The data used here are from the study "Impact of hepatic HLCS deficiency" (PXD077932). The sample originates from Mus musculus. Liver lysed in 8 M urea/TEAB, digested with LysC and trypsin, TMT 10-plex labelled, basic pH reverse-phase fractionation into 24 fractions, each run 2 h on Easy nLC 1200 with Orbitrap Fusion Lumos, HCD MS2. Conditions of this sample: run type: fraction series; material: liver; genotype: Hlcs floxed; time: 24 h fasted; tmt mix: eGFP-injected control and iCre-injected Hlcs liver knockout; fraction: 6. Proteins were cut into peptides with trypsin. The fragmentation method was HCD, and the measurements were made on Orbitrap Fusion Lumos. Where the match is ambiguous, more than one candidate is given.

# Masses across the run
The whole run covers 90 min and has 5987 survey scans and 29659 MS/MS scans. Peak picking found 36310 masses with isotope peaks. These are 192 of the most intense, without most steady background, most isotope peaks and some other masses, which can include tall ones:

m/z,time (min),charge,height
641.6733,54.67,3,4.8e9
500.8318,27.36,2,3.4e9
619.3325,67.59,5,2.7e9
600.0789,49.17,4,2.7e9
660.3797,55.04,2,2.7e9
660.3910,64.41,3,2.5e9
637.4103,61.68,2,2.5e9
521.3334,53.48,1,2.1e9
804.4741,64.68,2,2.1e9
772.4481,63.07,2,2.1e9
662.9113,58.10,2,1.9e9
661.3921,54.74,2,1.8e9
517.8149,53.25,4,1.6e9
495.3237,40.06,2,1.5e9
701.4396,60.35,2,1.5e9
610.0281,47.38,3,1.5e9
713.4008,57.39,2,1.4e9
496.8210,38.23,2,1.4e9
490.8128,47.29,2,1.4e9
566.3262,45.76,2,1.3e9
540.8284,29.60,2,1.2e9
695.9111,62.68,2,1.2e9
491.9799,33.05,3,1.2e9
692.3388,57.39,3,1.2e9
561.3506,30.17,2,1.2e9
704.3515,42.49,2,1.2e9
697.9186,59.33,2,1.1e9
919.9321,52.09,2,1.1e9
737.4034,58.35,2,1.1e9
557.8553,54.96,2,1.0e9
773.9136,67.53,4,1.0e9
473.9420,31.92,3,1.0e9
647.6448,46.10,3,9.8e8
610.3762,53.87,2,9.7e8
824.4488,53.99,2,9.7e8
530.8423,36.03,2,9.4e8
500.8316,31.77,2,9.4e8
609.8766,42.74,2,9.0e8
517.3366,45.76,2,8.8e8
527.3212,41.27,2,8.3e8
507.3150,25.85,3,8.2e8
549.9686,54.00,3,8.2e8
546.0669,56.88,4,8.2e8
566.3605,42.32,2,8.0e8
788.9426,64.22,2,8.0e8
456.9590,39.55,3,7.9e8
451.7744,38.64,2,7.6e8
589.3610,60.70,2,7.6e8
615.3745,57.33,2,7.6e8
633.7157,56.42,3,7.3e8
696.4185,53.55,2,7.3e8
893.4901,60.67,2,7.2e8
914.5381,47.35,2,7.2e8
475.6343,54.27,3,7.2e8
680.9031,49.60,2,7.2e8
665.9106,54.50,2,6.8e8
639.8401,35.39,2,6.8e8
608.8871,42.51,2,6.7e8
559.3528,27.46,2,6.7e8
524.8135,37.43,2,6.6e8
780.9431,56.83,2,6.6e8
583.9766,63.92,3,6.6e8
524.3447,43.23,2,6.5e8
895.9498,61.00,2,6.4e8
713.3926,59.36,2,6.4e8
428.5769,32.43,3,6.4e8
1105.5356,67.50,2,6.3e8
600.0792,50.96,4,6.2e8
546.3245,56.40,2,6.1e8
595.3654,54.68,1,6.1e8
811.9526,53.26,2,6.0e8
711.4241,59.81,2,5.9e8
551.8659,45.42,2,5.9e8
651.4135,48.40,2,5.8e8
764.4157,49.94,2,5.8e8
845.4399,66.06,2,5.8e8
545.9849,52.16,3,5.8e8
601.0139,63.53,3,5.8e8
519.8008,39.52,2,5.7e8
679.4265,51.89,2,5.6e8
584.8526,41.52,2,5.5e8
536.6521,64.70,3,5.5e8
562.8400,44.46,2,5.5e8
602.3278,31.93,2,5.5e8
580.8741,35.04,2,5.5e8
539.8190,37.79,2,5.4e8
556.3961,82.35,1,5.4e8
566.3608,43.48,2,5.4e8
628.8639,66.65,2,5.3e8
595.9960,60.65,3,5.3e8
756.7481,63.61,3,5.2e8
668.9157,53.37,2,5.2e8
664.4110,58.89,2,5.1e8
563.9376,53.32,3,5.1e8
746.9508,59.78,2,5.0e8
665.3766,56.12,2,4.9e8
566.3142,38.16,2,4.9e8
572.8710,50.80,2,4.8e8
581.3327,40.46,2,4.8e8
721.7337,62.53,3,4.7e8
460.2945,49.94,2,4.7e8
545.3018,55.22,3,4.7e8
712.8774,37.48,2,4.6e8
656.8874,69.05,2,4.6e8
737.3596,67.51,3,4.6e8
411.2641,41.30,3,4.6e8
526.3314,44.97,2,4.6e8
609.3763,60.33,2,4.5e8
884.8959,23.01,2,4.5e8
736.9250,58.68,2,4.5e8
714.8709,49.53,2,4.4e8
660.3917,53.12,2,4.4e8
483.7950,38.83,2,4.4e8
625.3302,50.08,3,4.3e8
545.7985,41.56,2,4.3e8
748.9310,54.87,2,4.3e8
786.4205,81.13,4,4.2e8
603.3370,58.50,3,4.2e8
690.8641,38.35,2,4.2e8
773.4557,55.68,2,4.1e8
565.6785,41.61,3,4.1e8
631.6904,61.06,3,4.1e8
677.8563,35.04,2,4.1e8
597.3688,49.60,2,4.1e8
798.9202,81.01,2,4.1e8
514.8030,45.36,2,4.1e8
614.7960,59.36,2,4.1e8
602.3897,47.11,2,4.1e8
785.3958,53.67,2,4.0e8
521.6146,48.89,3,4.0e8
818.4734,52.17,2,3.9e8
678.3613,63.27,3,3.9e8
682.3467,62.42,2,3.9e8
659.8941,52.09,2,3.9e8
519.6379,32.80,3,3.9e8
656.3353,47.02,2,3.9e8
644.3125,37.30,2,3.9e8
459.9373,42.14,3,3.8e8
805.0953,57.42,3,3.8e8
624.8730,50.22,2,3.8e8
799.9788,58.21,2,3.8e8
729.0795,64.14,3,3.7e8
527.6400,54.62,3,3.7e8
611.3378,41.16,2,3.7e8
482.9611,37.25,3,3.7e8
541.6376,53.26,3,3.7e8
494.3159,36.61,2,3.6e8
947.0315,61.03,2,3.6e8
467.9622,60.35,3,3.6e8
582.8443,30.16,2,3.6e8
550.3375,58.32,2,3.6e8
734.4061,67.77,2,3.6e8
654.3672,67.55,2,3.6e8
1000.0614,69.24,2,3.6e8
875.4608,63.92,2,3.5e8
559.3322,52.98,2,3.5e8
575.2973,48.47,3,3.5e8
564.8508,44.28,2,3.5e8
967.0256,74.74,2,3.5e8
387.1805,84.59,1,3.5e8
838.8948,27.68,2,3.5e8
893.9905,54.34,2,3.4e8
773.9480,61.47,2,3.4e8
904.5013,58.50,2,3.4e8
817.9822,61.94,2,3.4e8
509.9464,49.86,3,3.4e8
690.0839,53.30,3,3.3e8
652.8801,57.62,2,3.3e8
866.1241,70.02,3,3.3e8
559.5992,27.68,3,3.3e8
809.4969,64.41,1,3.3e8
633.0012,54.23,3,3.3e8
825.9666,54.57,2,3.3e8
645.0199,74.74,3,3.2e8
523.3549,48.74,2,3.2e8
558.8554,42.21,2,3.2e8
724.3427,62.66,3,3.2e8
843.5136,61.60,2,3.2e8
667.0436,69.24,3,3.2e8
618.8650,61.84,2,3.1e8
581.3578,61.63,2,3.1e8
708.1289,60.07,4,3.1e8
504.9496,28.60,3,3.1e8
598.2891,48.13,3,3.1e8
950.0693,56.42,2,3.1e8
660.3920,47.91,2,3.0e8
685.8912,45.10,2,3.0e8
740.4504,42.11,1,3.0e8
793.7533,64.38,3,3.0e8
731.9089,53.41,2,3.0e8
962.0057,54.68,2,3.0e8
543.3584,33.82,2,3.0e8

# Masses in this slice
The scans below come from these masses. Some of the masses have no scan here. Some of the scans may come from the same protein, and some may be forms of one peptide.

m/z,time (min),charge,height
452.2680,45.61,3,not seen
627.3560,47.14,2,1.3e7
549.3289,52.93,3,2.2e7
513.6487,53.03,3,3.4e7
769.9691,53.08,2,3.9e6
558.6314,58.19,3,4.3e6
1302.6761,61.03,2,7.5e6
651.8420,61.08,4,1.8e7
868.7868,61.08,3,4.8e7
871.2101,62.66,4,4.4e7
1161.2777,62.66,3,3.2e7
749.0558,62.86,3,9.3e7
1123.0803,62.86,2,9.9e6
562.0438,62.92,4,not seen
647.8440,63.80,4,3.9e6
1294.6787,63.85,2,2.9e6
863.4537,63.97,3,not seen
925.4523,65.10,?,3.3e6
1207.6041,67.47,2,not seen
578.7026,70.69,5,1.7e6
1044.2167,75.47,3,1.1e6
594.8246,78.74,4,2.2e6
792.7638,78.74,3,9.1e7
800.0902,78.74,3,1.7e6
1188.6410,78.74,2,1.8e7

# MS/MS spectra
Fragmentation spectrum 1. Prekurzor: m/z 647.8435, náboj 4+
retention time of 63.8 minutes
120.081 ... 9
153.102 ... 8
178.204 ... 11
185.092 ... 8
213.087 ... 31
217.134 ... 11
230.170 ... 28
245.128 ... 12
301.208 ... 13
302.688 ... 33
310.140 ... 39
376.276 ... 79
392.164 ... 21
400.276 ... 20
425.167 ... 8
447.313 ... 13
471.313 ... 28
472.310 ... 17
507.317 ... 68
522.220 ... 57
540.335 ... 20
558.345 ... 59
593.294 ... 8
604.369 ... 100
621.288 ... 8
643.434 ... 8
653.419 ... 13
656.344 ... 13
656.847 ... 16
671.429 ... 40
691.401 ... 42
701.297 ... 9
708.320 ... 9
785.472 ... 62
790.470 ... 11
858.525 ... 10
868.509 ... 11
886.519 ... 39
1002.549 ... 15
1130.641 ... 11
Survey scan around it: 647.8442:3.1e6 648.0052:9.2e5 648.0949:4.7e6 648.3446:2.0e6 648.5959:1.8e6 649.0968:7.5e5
Assignment: (tmt)-AVASLNTPFM(ox)PPDPDVSPMK(tmt) [firm]
Annotation: 604.369 is y(3), 376.276 is y(1), 507.317 is y(2), 785.472 is b(6), 558.345 is b(4), 522.220 is int(PPDPD), 691.401 is y(4), 671.429 is b(5), 886.519 is b(7), 310.140 is int(PPD), 302.688 is y(3)++, 213.087 is int(PD), 471.313 is b(3), 230.170 is cleaved tag, 392.164 is int(PFM(ox)), 400.276 is b(2), 540.335 is b(4)-H2O, 656.847 is y(10)++ M+1, 1002.549 is y(7), 653.419 is b(5)-H2O, 656.344 is y(10)++, 301.208 is b(1), 245.128 is int(PF), 790.470 is y(5), 1130.641 is b(9), 868.509 is b(7)-H2O, 217.134 is int(PF-CO), 858.525 is a(7), 701.297 is int(PFM(ox)PPD), 120.081 is imm. F, 643.434 is a(5), 425.167 is int(PDPD), 185.092 is int(SP), 621.288 is int(PPDPDV)

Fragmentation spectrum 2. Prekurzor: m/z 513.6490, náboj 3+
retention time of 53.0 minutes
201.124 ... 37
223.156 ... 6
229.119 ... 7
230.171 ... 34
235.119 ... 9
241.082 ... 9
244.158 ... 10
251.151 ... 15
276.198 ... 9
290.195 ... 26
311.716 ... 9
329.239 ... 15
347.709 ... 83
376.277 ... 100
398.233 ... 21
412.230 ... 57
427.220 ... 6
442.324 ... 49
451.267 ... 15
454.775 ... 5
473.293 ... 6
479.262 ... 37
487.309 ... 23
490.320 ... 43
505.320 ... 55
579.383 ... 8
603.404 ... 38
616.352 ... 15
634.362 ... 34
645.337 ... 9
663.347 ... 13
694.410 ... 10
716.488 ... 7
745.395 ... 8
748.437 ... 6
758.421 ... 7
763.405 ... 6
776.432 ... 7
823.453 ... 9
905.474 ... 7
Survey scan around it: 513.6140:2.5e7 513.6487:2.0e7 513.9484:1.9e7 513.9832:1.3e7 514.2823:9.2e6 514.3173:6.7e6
Assignment: (tmt)-VLHDEILNK(tmt) [firm]
Annotation: 376.277 is y(1), 347.709 is b(4)++, 412.230 is b(5)++, 442.324 is b(2), 490.320 is y(2), 603.404 is y(3), 230.171 is cleaved tag, 290.195 is b(3)++, 251.151 is int(LH), 329.239 is b(1), 694.410 is b(4), 823.453 is b(5), 579.383 is b(3), 716.488 is y(4), 473.293 is y(2)-NH3, 223.156 is int(LH-CO)

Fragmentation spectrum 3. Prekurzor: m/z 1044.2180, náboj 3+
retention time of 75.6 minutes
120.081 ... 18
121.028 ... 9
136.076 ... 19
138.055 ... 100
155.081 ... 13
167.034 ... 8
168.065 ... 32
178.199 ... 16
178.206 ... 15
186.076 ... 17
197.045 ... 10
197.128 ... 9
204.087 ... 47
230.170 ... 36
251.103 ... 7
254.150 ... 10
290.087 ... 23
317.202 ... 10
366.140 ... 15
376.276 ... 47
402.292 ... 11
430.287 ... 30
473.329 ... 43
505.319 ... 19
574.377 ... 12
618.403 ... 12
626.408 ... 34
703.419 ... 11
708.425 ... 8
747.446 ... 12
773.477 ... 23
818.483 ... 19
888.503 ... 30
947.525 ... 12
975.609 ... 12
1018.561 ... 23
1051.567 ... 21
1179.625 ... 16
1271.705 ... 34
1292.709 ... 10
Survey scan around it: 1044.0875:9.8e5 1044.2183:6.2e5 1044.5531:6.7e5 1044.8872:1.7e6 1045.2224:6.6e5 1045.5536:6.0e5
Assignment: (tmt)-SIPVFN(deam)YQLYFQEPGVAEAELEK(tmt) [firm]
Annotation: 376.276 is y(1), 230.170 is cleaved tag, 626.408 is b(4), 1271.705 is y(10), 430.287 is b(2), 888.503 is b(6), 1018.561 is y(7), 773.477 is b(5), 1051.567 is b(7), 818.483 is y(5), 505.319 is y(2), 136.076 is imm. Y, 120.081 is imm. F, 1179.625 is b(8), 155.081 is int(PG), 747.446 is y(4), 947.525 is y(6), 618.403 is y(3), 402.292 is a(2), 317.202 is b(1), 254.150 is int(PGV), 1292.709 is b(9), 197.128 is int(PV)

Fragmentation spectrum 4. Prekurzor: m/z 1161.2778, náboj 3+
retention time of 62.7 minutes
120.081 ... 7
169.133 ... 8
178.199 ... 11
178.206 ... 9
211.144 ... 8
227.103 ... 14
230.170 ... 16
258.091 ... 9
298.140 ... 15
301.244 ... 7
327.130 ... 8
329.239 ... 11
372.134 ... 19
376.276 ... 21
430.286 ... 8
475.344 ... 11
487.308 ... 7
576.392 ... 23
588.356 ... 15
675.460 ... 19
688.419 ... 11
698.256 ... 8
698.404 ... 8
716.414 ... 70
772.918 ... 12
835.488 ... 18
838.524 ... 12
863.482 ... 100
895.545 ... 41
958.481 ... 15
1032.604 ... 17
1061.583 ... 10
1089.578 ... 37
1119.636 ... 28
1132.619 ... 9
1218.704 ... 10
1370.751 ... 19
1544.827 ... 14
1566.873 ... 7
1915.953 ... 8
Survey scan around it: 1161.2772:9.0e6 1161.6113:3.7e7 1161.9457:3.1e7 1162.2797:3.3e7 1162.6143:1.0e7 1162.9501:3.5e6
Assignment: (tmt)-VTGTQFPEAPLPVPC(cam)NPNDVSHGYVTVK(tmt) [firm]
Annotation: 863.482 is b(6), 716.414 is b(5), 895.545 is y(6), 1089.578 is b(8), 1119.636 is y(8), 576.392 is y(3), 376.276 is y(1), 675.460 is y(4), 1370.751 is b(11), 372.134 is int(PC(cam)N), 835.488 is a(6), 1032.604 is y(7), 230.170 is cleaved tag, 958.481 is y(15)++, 588.356 is b(4), 298.140 is int(PEA), 1544.827 is y(12), 227.103 is int(PE), 838.524 is y(5), 772.918 is y(12)++, 475.344 is y(2), 329.239 is b(1), 688.419 is a(5), 1218.704 is y(9), 1061.583 is a(8), 258.091 is int(PC(cam)), 211.144 is int(PL), 327.130 is int(PND), 698.256 is int(PC(cam)NPND), 1915.953 is y(15), 430.286 is b(2), 698.404 is b(5)-H2O, 1566.873 is b(13), 120.081 is imm. F, 301.244 is a(1), 487.308 is b(3)

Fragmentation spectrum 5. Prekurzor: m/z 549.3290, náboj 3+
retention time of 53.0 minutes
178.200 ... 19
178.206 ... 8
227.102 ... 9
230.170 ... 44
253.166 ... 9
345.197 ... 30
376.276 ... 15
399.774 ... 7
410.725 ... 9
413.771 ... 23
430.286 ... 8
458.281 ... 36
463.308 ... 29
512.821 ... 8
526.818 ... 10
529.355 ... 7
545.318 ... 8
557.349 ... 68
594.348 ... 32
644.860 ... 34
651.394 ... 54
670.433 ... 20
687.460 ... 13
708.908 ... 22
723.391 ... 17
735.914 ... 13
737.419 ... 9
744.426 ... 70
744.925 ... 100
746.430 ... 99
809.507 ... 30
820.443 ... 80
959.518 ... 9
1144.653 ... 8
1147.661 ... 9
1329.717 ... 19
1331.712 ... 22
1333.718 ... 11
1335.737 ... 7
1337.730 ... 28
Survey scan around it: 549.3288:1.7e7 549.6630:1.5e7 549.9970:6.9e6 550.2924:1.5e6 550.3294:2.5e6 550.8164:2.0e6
Assignment: (tmt)-DIVLRPEMSK(tmt) [firm]
Annotation: 820.443 is y(5), 557.349 is b(3), 651.394 is y(9)++, 230.170 is cleaved tag, 458.281 is b(2), 594.348 is y(3), 809.507 is b(5)-NH3, 345.197 is b(1), 463.308 is y(2), 413.771 is b(5)++, 670.433 is b(4), 723.391 is y(4), 376.276 is y(1), 526.818 is b(7)++, 959.518 is y(6)-NH3, 227.102 is int(PE), 410.725 is y(5)++, 430.286 is a(2), 545.318 is y(7)++, 529.355 is a(3)

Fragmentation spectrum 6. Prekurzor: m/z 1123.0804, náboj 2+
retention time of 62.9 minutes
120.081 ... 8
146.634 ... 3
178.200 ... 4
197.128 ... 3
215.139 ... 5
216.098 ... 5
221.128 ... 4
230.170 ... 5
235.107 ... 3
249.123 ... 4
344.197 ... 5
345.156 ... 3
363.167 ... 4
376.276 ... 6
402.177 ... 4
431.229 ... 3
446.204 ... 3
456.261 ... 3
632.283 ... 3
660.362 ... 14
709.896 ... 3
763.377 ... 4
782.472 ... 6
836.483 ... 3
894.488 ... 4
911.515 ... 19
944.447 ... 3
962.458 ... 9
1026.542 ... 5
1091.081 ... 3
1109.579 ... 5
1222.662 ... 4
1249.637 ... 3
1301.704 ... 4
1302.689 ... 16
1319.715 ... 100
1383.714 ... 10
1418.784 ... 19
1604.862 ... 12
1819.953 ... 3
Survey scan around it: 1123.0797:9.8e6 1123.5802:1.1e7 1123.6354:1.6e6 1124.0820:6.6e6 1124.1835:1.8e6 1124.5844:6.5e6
Assignment: ITFSQWVPLM(ox)DESYRK(tmt) [good]
Annotation: 1319.715 is y(9)-CH4SO, 1418.784 is y(10)-CH4SO, 911.515 is y(5), 1604.862 is y(11)-CH4SO, 1383.714 is y(9), 120.081 is imm. F, 782.472 is y(4), 376.276 is y(1), 344.197 is b(3)-H2O, 1109.579 is y(7)-CH4SO, 230.170 is cleaved tag, 1026.542 is y(6), 215.139 is b(2), 1222.662 is y(8)-CH4SO, 894.488 is y(5)-NH3, 363.167 is int(FSQ), 402.177 is int(SQW), 763.377 is b(6), 197.128 is b(2)-H2O, 1091.081 is parent-CH4SO++, 431.229 is b(4)-H2O, 1819.953 is y(13)-CH4SO, 345.156 is int(FSQ-H2O)

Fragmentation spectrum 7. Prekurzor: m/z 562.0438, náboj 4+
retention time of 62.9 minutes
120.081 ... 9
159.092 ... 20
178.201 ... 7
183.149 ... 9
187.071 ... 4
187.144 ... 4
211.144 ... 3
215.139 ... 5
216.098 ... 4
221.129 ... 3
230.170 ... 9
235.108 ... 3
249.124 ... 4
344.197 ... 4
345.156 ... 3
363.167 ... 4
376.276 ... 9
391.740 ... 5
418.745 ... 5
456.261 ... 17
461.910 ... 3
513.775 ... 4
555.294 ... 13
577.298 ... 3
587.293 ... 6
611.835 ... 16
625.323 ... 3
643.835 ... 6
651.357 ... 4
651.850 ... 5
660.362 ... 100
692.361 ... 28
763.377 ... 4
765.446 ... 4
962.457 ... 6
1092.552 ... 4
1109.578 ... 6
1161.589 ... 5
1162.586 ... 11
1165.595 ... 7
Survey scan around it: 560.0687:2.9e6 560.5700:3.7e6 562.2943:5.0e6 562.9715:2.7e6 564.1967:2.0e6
Same neutral mass as scan 6, at another charge and at about the same time. The peaks in common include scan 6's b(2), b(6) and y(1).
Assignment: ITFSQWVPLM(ox)DESYRK(tmt) [firm]
Annotation: 660.362 is y(9)-CH4SO++, 692.361 is y(9)++, 159.092 is imm. W, 456.261 is y(5)++, 611.835 is y(8)-CH4SO++, 555.294 is y(7)-CH4SO++, 376.276 is y(1), 230.170 is cleaved tag, 120.081 is imm. F, 643.835 is y(8)++, 587.293 is y(7)++, 1109.578 is y(7)-CH4SO, 391.740 is y(4)++, 215.139 is b(2), 344.197 is b(3)-H2O, 187.144 is a(2), 513.775 is y(6)++, 763.377 is b(6), 363.167 is int(FSQ), 765.446 is y(4)-NH3, 577.298 is b(5), 345.156 is int(FSQ-H2O), 461.910 is y(9)+++

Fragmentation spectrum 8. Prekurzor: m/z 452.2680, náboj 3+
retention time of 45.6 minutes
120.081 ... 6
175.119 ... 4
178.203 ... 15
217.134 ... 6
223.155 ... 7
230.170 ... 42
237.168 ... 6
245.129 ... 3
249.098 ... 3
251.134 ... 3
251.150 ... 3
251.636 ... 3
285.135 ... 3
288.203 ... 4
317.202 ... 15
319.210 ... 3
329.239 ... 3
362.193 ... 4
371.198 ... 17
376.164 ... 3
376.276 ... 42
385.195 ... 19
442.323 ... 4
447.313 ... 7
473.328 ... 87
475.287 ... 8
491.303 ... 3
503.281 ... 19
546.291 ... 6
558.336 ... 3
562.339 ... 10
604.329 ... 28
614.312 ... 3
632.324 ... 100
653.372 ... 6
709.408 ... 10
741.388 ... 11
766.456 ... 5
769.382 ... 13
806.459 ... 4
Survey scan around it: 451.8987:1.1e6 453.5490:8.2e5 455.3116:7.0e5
Assignment: (tmt)-SWEHIPK(tmt) [firm]
Annotation: 632.324 is b(3), 473.328 is y(2), 376.276 is y(1), 230.170 is cleaved tag, 604.329 is a(3), 385.195 is b(4)++, 503.281 is b(2), 317.202 is b(1), 769.382 is b(4), 741.388 is a(4), 475.287 is a(2), 223.155 is int(HI-CO), 237.168 is y(2)++, 614.312 is b(3)-H2O, 251.150 is int(HI)

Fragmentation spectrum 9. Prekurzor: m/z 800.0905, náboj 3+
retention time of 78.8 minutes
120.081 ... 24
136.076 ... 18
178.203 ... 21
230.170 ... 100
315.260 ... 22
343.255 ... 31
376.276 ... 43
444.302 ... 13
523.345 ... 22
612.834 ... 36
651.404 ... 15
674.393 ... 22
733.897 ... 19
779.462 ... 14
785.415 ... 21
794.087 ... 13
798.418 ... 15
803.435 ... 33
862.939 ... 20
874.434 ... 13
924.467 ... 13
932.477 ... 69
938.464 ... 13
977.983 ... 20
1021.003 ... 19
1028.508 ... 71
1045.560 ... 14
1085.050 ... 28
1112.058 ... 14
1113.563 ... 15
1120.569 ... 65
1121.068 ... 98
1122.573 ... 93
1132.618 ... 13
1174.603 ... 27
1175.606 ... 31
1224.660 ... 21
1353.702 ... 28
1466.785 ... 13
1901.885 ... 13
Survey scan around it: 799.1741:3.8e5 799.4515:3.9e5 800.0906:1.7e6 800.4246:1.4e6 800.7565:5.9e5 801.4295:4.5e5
Assignment: no reliable match

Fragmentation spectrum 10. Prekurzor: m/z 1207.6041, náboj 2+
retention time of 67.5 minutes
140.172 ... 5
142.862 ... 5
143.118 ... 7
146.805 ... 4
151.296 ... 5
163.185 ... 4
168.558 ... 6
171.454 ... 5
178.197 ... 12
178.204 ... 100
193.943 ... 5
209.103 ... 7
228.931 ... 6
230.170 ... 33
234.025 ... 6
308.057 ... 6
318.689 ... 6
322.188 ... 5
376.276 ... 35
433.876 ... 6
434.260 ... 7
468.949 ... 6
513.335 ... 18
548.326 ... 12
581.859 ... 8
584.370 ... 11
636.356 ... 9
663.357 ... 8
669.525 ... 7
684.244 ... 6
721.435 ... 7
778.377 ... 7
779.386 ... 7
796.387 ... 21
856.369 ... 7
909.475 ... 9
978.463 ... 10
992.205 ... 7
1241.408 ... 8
Assignment: (tmt)-GFTTC(cam)IVTNNWLDDGDK(tmt) [firm]
Annotation: 376.276 is y(1), 230.170 is cleaved tag, 796.387 is b(5), 548.326 is y(3), 636.356 is b(4), 909.475 is b(6), 663.357 is y(4), 434.260 is b(2), 778.377 is y(5)

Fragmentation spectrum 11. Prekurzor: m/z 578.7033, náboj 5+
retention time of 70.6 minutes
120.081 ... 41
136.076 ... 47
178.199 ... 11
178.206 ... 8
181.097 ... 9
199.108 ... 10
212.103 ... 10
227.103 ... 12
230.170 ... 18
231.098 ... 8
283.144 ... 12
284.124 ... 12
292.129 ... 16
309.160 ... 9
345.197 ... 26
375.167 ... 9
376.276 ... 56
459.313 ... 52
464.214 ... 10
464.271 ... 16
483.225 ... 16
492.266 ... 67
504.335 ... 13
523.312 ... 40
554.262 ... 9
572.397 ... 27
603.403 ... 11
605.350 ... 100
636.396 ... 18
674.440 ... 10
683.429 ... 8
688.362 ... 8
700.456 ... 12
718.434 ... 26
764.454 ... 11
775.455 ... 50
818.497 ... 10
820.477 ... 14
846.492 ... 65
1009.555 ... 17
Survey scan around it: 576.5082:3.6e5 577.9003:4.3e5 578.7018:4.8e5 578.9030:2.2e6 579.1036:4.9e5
Assignment: (tmt)-DFLLGAYQTEFPEGPTEQLM(ox)K(tmt) isolated at M+1 [firm]
Annotation: 605.350 is b(3), 492.266 is b(2), 846.492 is b(6), 376.276 is y(1), 459.313 is y(2)-CH4SO, 775.455 is b(5), 136.076 is imm. Y, 120.081 is imm. F, 523.312 is y(2), 572.397 is y(3)-CH4SO, 345.197 is b(1), 718.434 is b(4), 230.170 is cleaved tag, 636.396 is y(3), 1009.555 is b(7), 292.129 is int(YQ), 464.271 is a(2), 700.456 is y(4)-CH4SO, 227.103 is int(PE), 284.124 is int(PEG), 764.454 is y(4), 464.214 is int(AYQT), 818.497 is a(6), 199.108 is int(PT), 181.097 is int(PT-H2O), 231.098 is int(TE)

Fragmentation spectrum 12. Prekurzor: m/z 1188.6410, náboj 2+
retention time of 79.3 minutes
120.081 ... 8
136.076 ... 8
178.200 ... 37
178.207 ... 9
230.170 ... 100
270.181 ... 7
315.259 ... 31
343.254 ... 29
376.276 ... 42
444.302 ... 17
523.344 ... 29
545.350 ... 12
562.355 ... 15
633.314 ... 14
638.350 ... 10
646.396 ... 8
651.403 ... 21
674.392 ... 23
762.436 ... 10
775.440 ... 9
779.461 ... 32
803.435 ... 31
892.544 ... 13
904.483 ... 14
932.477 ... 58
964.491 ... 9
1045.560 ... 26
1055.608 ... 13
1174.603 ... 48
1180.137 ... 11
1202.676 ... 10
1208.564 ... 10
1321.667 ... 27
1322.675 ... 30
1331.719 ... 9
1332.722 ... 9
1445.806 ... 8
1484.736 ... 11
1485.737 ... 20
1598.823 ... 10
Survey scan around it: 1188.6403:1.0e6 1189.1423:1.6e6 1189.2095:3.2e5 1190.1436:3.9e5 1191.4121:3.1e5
Assignment: (tmt)-ITTEEEIEFYIQQFK(tmt) [firm]
Annotation: 230.170 is cleaved tag, 932.477 is b(6), 1174.603 is b(8), 376.276 is y(1), 779.461 is y(4), 315.259 is a(1), 803.435 is b(5), 1322.675 is b(9) M+1, 343.254 is b(1), 523.344 is y(2), 1321.667 is b(9), 1045.560 is b(7), 674.392 is b(4), 651.403 is y(3), 1485.737 is b(10) M+1, 444.302 is b(2), 904.483 is a(6), 892.544 is y(5), 1055.608 is y(6), 545.350 is b(3), 1484.736 is b(10), 1180.137 is parent-NH3++, 1202.676 is y(7), 762.436 is y(4)-NH3, 1332.722 is y(8) M+1, 1331.719 is y(8), 775.440 is a(5), 646.396 is a(4), 120.081 is imm. F, 136.076 is imm. Y

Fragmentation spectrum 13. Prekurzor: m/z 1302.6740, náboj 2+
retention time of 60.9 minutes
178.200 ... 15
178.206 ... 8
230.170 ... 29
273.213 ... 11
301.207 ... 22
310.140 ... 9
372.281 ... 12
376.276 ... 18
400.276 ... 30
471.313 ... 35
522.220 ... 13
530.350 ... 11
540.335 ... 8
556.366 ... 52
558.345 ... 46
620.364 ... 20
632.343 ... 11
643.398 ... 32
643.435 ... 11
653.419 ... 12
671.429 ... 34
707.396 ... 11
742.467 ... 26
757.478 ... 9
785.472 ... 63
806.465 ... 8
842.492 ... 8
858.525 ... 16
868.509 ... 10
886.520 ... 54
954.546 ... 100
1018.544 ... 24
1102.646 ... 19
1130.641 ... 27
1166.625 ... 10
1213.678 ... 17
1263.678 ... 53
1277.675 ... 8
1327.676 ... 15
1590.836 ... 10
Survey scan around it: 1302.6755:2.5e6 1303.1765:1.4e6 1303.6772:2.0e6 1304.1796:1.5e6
Compared with scan 1, this peptide measures about 15.99 Da heavier. Recurring here: scan 1's b(2), b(3), b(4), b(5), b(6), b(7), b(9) and y(1). Moved by the same mass: that scan's y(3) to 620.364, y(4) to 707.396, y(5) to 806.465, y(7) to 1018.544.
Assignment: (tmt)-AVASLNTPFM(ox)PPDPDVSPM(ox)K(tmt) [firm]
Annotation: 954.546 is y(7)-CH4SO, 785.472 is b(6), 886.520 is b(7), 1263.678 is y(10)-CH4SO, 556.366 is y(3)-CH4SO, 558.345 is b(4), 471.313 is b(3), 671.429 is b(5), 643.398 is y(4)-CH4SO, 400.276 is b(2), 230.170 is cleaved tag, 1130.641 is b(9), 742.467 is y(5)-CH4SO, 1018.544 is y(7), 301.207 is b(1), 620.364 is y(3), 1102.646 is a(9), 376.276 is y(1), 1213.678 is b(10)-CH4SO, 858.525 is a(7), 1327.676 is y(10), 522.220 is int(PPDPD), 653.419 is b(5)-H2O, 372.281 is a(2), 707.396 is y(4), 530.350 is a(4), 273.213 is a(1), 643.435 is a(5), 868.509 is b(7)-H2O, 1166.625 is y(9)-CH4SO, 310.140 is int(PPD), 757.478 is a(6), 1277.675 is b(10), 540.335 is b(4)-H2O, 806.465 is y(5)

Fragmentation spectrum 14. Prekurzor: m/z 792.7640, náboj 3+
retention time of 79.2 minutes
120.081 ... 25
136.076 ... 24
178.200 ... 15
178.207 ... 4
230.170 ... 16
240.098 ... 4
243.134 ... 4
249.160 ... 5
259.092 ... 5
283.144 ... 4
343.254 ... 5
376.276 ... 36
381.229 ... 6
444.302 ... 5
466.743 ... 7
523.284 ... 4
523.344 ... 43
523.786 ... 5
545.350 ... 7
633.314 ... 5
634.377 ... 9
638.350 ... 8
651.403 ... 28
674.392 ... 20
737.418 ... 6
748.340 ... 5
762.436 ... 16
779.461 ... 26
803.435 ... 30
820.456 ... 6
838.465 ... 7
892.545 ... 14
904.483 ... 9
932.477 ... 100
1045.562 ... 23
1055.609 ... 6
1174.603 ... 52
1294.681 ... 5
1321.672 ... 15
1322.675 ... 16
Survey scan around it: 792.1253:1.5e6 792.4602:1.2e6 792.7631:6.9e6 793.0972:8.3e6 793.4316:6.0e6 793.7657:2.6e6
The same neutral mass as scan 12, at another charge and at about the same time. Shared peaks include scan 12's b(8), b(9), y(1), y(2), y(3), y(4), y(5) and y(6).
Assignment: (tmt)-ITTEEEIEFYIQQFK(tmt) [firm]
Annotation: 932.477 is b(6), 1174.603 is b(8), 523.344 is y(2), 376.276 is y(1), 803.435 is b(5), 651.403 is y(3), 779.461 is y(4), 120.081 is imm. F, 136.076 is imm. Y, 1045.562 is b(7), 674.392 is b(4), 762.436 is y(4)-NH3, 1322.675 is b(9) M+1, 230.170 is cleaved tag, 1321.672 is b(9), 892.545 is y(5), 634.377 is y(3)-NH3, 904.483 is a(6), 545.350 is b(3), 1055.609 is y(6), 343.254 is b(1), 444.302 is b(2), 259.092 is int(EE), 243.134 is int(EI)

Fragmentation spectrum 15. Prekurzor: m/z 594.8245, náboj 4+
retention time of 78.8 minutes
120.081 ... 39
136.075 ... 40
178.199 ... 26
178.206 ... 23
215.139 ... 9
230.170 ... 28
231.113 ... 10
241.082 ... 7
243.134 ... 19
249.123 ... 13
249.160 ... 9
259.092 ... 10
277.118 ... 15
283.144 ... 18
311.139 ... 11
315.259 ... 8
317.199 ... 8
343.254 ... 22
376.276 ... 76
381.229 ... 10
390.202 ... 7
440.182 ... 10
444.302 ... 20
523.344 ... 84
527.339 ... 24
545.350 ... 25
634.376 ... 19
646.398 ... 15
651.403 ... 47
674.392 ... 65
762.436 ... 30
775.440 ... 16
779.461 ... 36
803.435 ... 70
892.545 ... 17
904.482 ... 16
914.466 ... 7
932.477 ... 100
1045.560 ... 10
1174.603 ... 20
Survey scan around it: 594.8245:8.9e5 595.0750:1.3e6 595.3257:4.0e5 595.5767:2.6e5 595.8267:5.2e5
The same neutral mass as scan 14, at another charge and at about the same time. The peaks in common include scan 14's b(6), b(7), b(8), y(1), y(2), y(3), y(4) and y(5).
Assignment: (tmt)-ITTEEEIEFYIQQFK(tmt) [firm]
Annotation: 932.477 is b(6), 523.344 is y(2), 376.276 is y(1), 803.435 is b(5), 674.392 is b(4), 651.403 is y(3), 136.075 is imm. Y, 120.081 is imm. F, 779.461 is y(4), 762.436 is y(4)-NH3, 230.170 is cleaved tag, 545.350 is b(3), 527.339 is b(3)-H2O, 343.254 is b(1), 1174.603 is b(8), 444.302 is b(2), 634.376 is y(3)-NH3, 243.134 is int(EI), 283.144 is int(FY-CO), 892.545 is y(5), 775.440 is a(5), 904.482 is a(6), 646.398 is a(4), 277.118 is int(EF), 249.123 is int(EF-CO), 311.139 is int(FY), 259.092 is int(EE), 440.182 is int(EFY), 1045.560 is b(7), 215.139 is int(EI-CO), 315.259 is a(1), 390.202 is int(IEF), 241.082 is int(EE-H2O), 914.466 is b(6)-H2O

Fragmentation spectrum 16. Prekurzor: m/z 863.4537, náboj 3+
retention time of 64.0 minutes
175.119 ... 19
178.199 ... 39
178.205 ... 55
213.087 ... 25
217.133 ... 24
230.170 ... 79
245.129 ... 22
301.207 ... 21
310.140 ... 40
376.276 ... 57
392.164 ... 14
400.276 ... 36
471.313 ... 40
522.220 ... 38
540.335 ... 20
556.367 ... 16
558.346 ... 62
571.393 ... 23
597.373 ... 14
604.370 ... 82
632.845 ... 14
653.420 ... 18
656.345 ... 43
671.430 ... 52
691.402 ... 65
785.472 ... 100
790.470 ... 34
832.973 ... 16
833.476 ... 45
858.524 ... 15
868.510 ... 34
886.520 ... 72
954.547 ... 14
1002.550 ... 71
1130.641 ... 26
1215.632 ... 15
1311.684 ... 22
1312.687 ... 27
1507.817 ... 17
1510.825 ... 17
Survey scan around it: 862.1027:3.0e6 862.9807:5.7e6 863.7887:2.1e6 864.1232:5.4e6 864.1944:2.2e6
The same neutral mass as scan 1, in a different charge state and at about the same time. Shared peaks include scan 1's b(7), b(9), y(1), y(3), y(4), y(5), y(7) and y(10)++.
Assignment: (tmt)-AVASLNTPFM(ox)PPDPDVSPMK(tmt) [firm]
Annotation: 785.472 is b(6), 604.370 is y(3), 230.170 is cleaved tag, 886.520 is b(7), 1002.550 is y(7), 691.402 is y(4), 558.346 is b(4), 376.276 is y(1), 671.430 is b(5), 656.345 is y(10)++, 310.140 is int(PPD), 471.313 is b(3), 522.220 is int(PPDPD), 400.276 is b(2), 868.510 is b(7)-H2O, 790.470 is y(5), 1312.687 is y(10) M+1, 1130.641 is b(9), 213.087 is int(PD), 217.133 is int(PF-CO), 245.129 is int(PF), 1311.684 is y(10), 301.207 is b(1), 540.335 is b(4)-H2O, 653.420 is b(5)-H2O, 858.524 is a(7), 392.164 is int(PFM(ox))

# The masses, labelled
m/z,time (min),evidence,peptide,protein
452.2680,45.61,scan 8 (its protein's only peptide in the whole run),(tmt)-SWEHIPK(tmt),Tmem214 (rests on one peptide)
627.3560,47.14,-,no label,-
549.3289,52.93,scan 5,(tmt)-DIVLRPEMSK(tmt),Ephx2
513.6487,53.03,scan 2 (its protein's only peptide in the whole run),(tmt)-VLHDEILNK(tmt),Slc35a3 (rests on one peptide)
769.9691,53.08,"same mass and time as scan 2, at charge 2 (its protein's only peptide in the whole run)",(tmt)-VLHDEILNK(tmt),Slc35a3 (rests on one peptide)
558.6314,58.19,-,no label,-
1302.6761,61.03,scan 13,(tmt)-AVASLNTPFM(ox)PPDPDVSPM(ox)K(tmt),Ephx2
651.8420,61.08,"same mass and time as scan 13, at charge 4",(tmt)-AVASLNTPFM(ox)PPDPDVSPM(ox)K(tmt),Ephx2
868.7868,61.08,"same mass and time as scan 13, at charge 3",(tmt)-AVASLNTPFM(ox)PPDPDVSPM(ox)K(tmt),Ephx2
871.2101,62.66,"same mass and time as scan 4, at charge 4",(tmt)-VTGTQFPEAPLPVPC(cam)NPNDVSHGYVTVK(tmt),Ephx2
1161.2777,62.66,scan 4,(tmt)-VTGTQFPEAPLPVPC(cam)NPNDVSHGYVTVK(tmt),Ephx2
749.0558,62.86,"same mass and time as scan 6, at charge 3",ITFSQWVPLM(ox)DESYRK(tmt),Ephx2
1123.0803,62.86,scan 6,ITFSQWVPLM(ox)DESYRK(tmt),Ephx2
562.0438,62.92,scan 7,ITFSQWVPLM(ox)DESYRK(tmt),Ephx2
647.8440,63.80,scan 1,(tmt)-AVASLNTPFM(ox)PPDPDVSPMK(tmt),Ephx2
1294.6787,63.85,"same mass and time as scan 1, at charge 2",(tmt)-AVASLNTPFM(ox)PPDPDVSPMK(tmt),Ephx2
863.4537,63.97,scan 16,(tmt)-AVASLNTPFM(ox)PPDPDVSPMK(tmt),Ephx2
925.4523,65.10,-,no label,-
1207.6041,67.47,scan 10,(tmt)-GFTTC(cam)IVTNNWLDDGDK(tmt),Ephx2
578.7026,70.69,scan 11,(tmt)-DFLLGAYQTEFPEGPTEQLM(ox)K(tmt) isolated at M+1,Ephx2
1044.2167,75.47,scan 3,(tmt)-SIPVFN(deam)YQLYFQEPGVAEAELEK(tmt),Ephx2
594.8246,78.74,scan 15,(tmt)-ITTEEEIEFYIQQFK(tmt),Ephx2
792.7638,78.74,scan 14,(tmt)-ITTEEEIEFYIQQFK(tmt),Ephx2
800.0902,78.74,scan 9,no label,-
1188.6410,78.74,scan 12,(tmt)-ITTEEEIEFYIQQFK(tmt),Ephx2

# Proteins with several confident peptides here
- Scans 1, 3, 4, 5, 6, 7, 10, 11, 12, 13, 14, 15 and 16: 8 peptides of Bifunctional epoxide hydrolase 2 (Ephx2, P34914). These scans cover residues 35-55, 58-73, 116-132, 216-243, 352-371, 375-397, 440-454 and 495-504 of its 554 residues.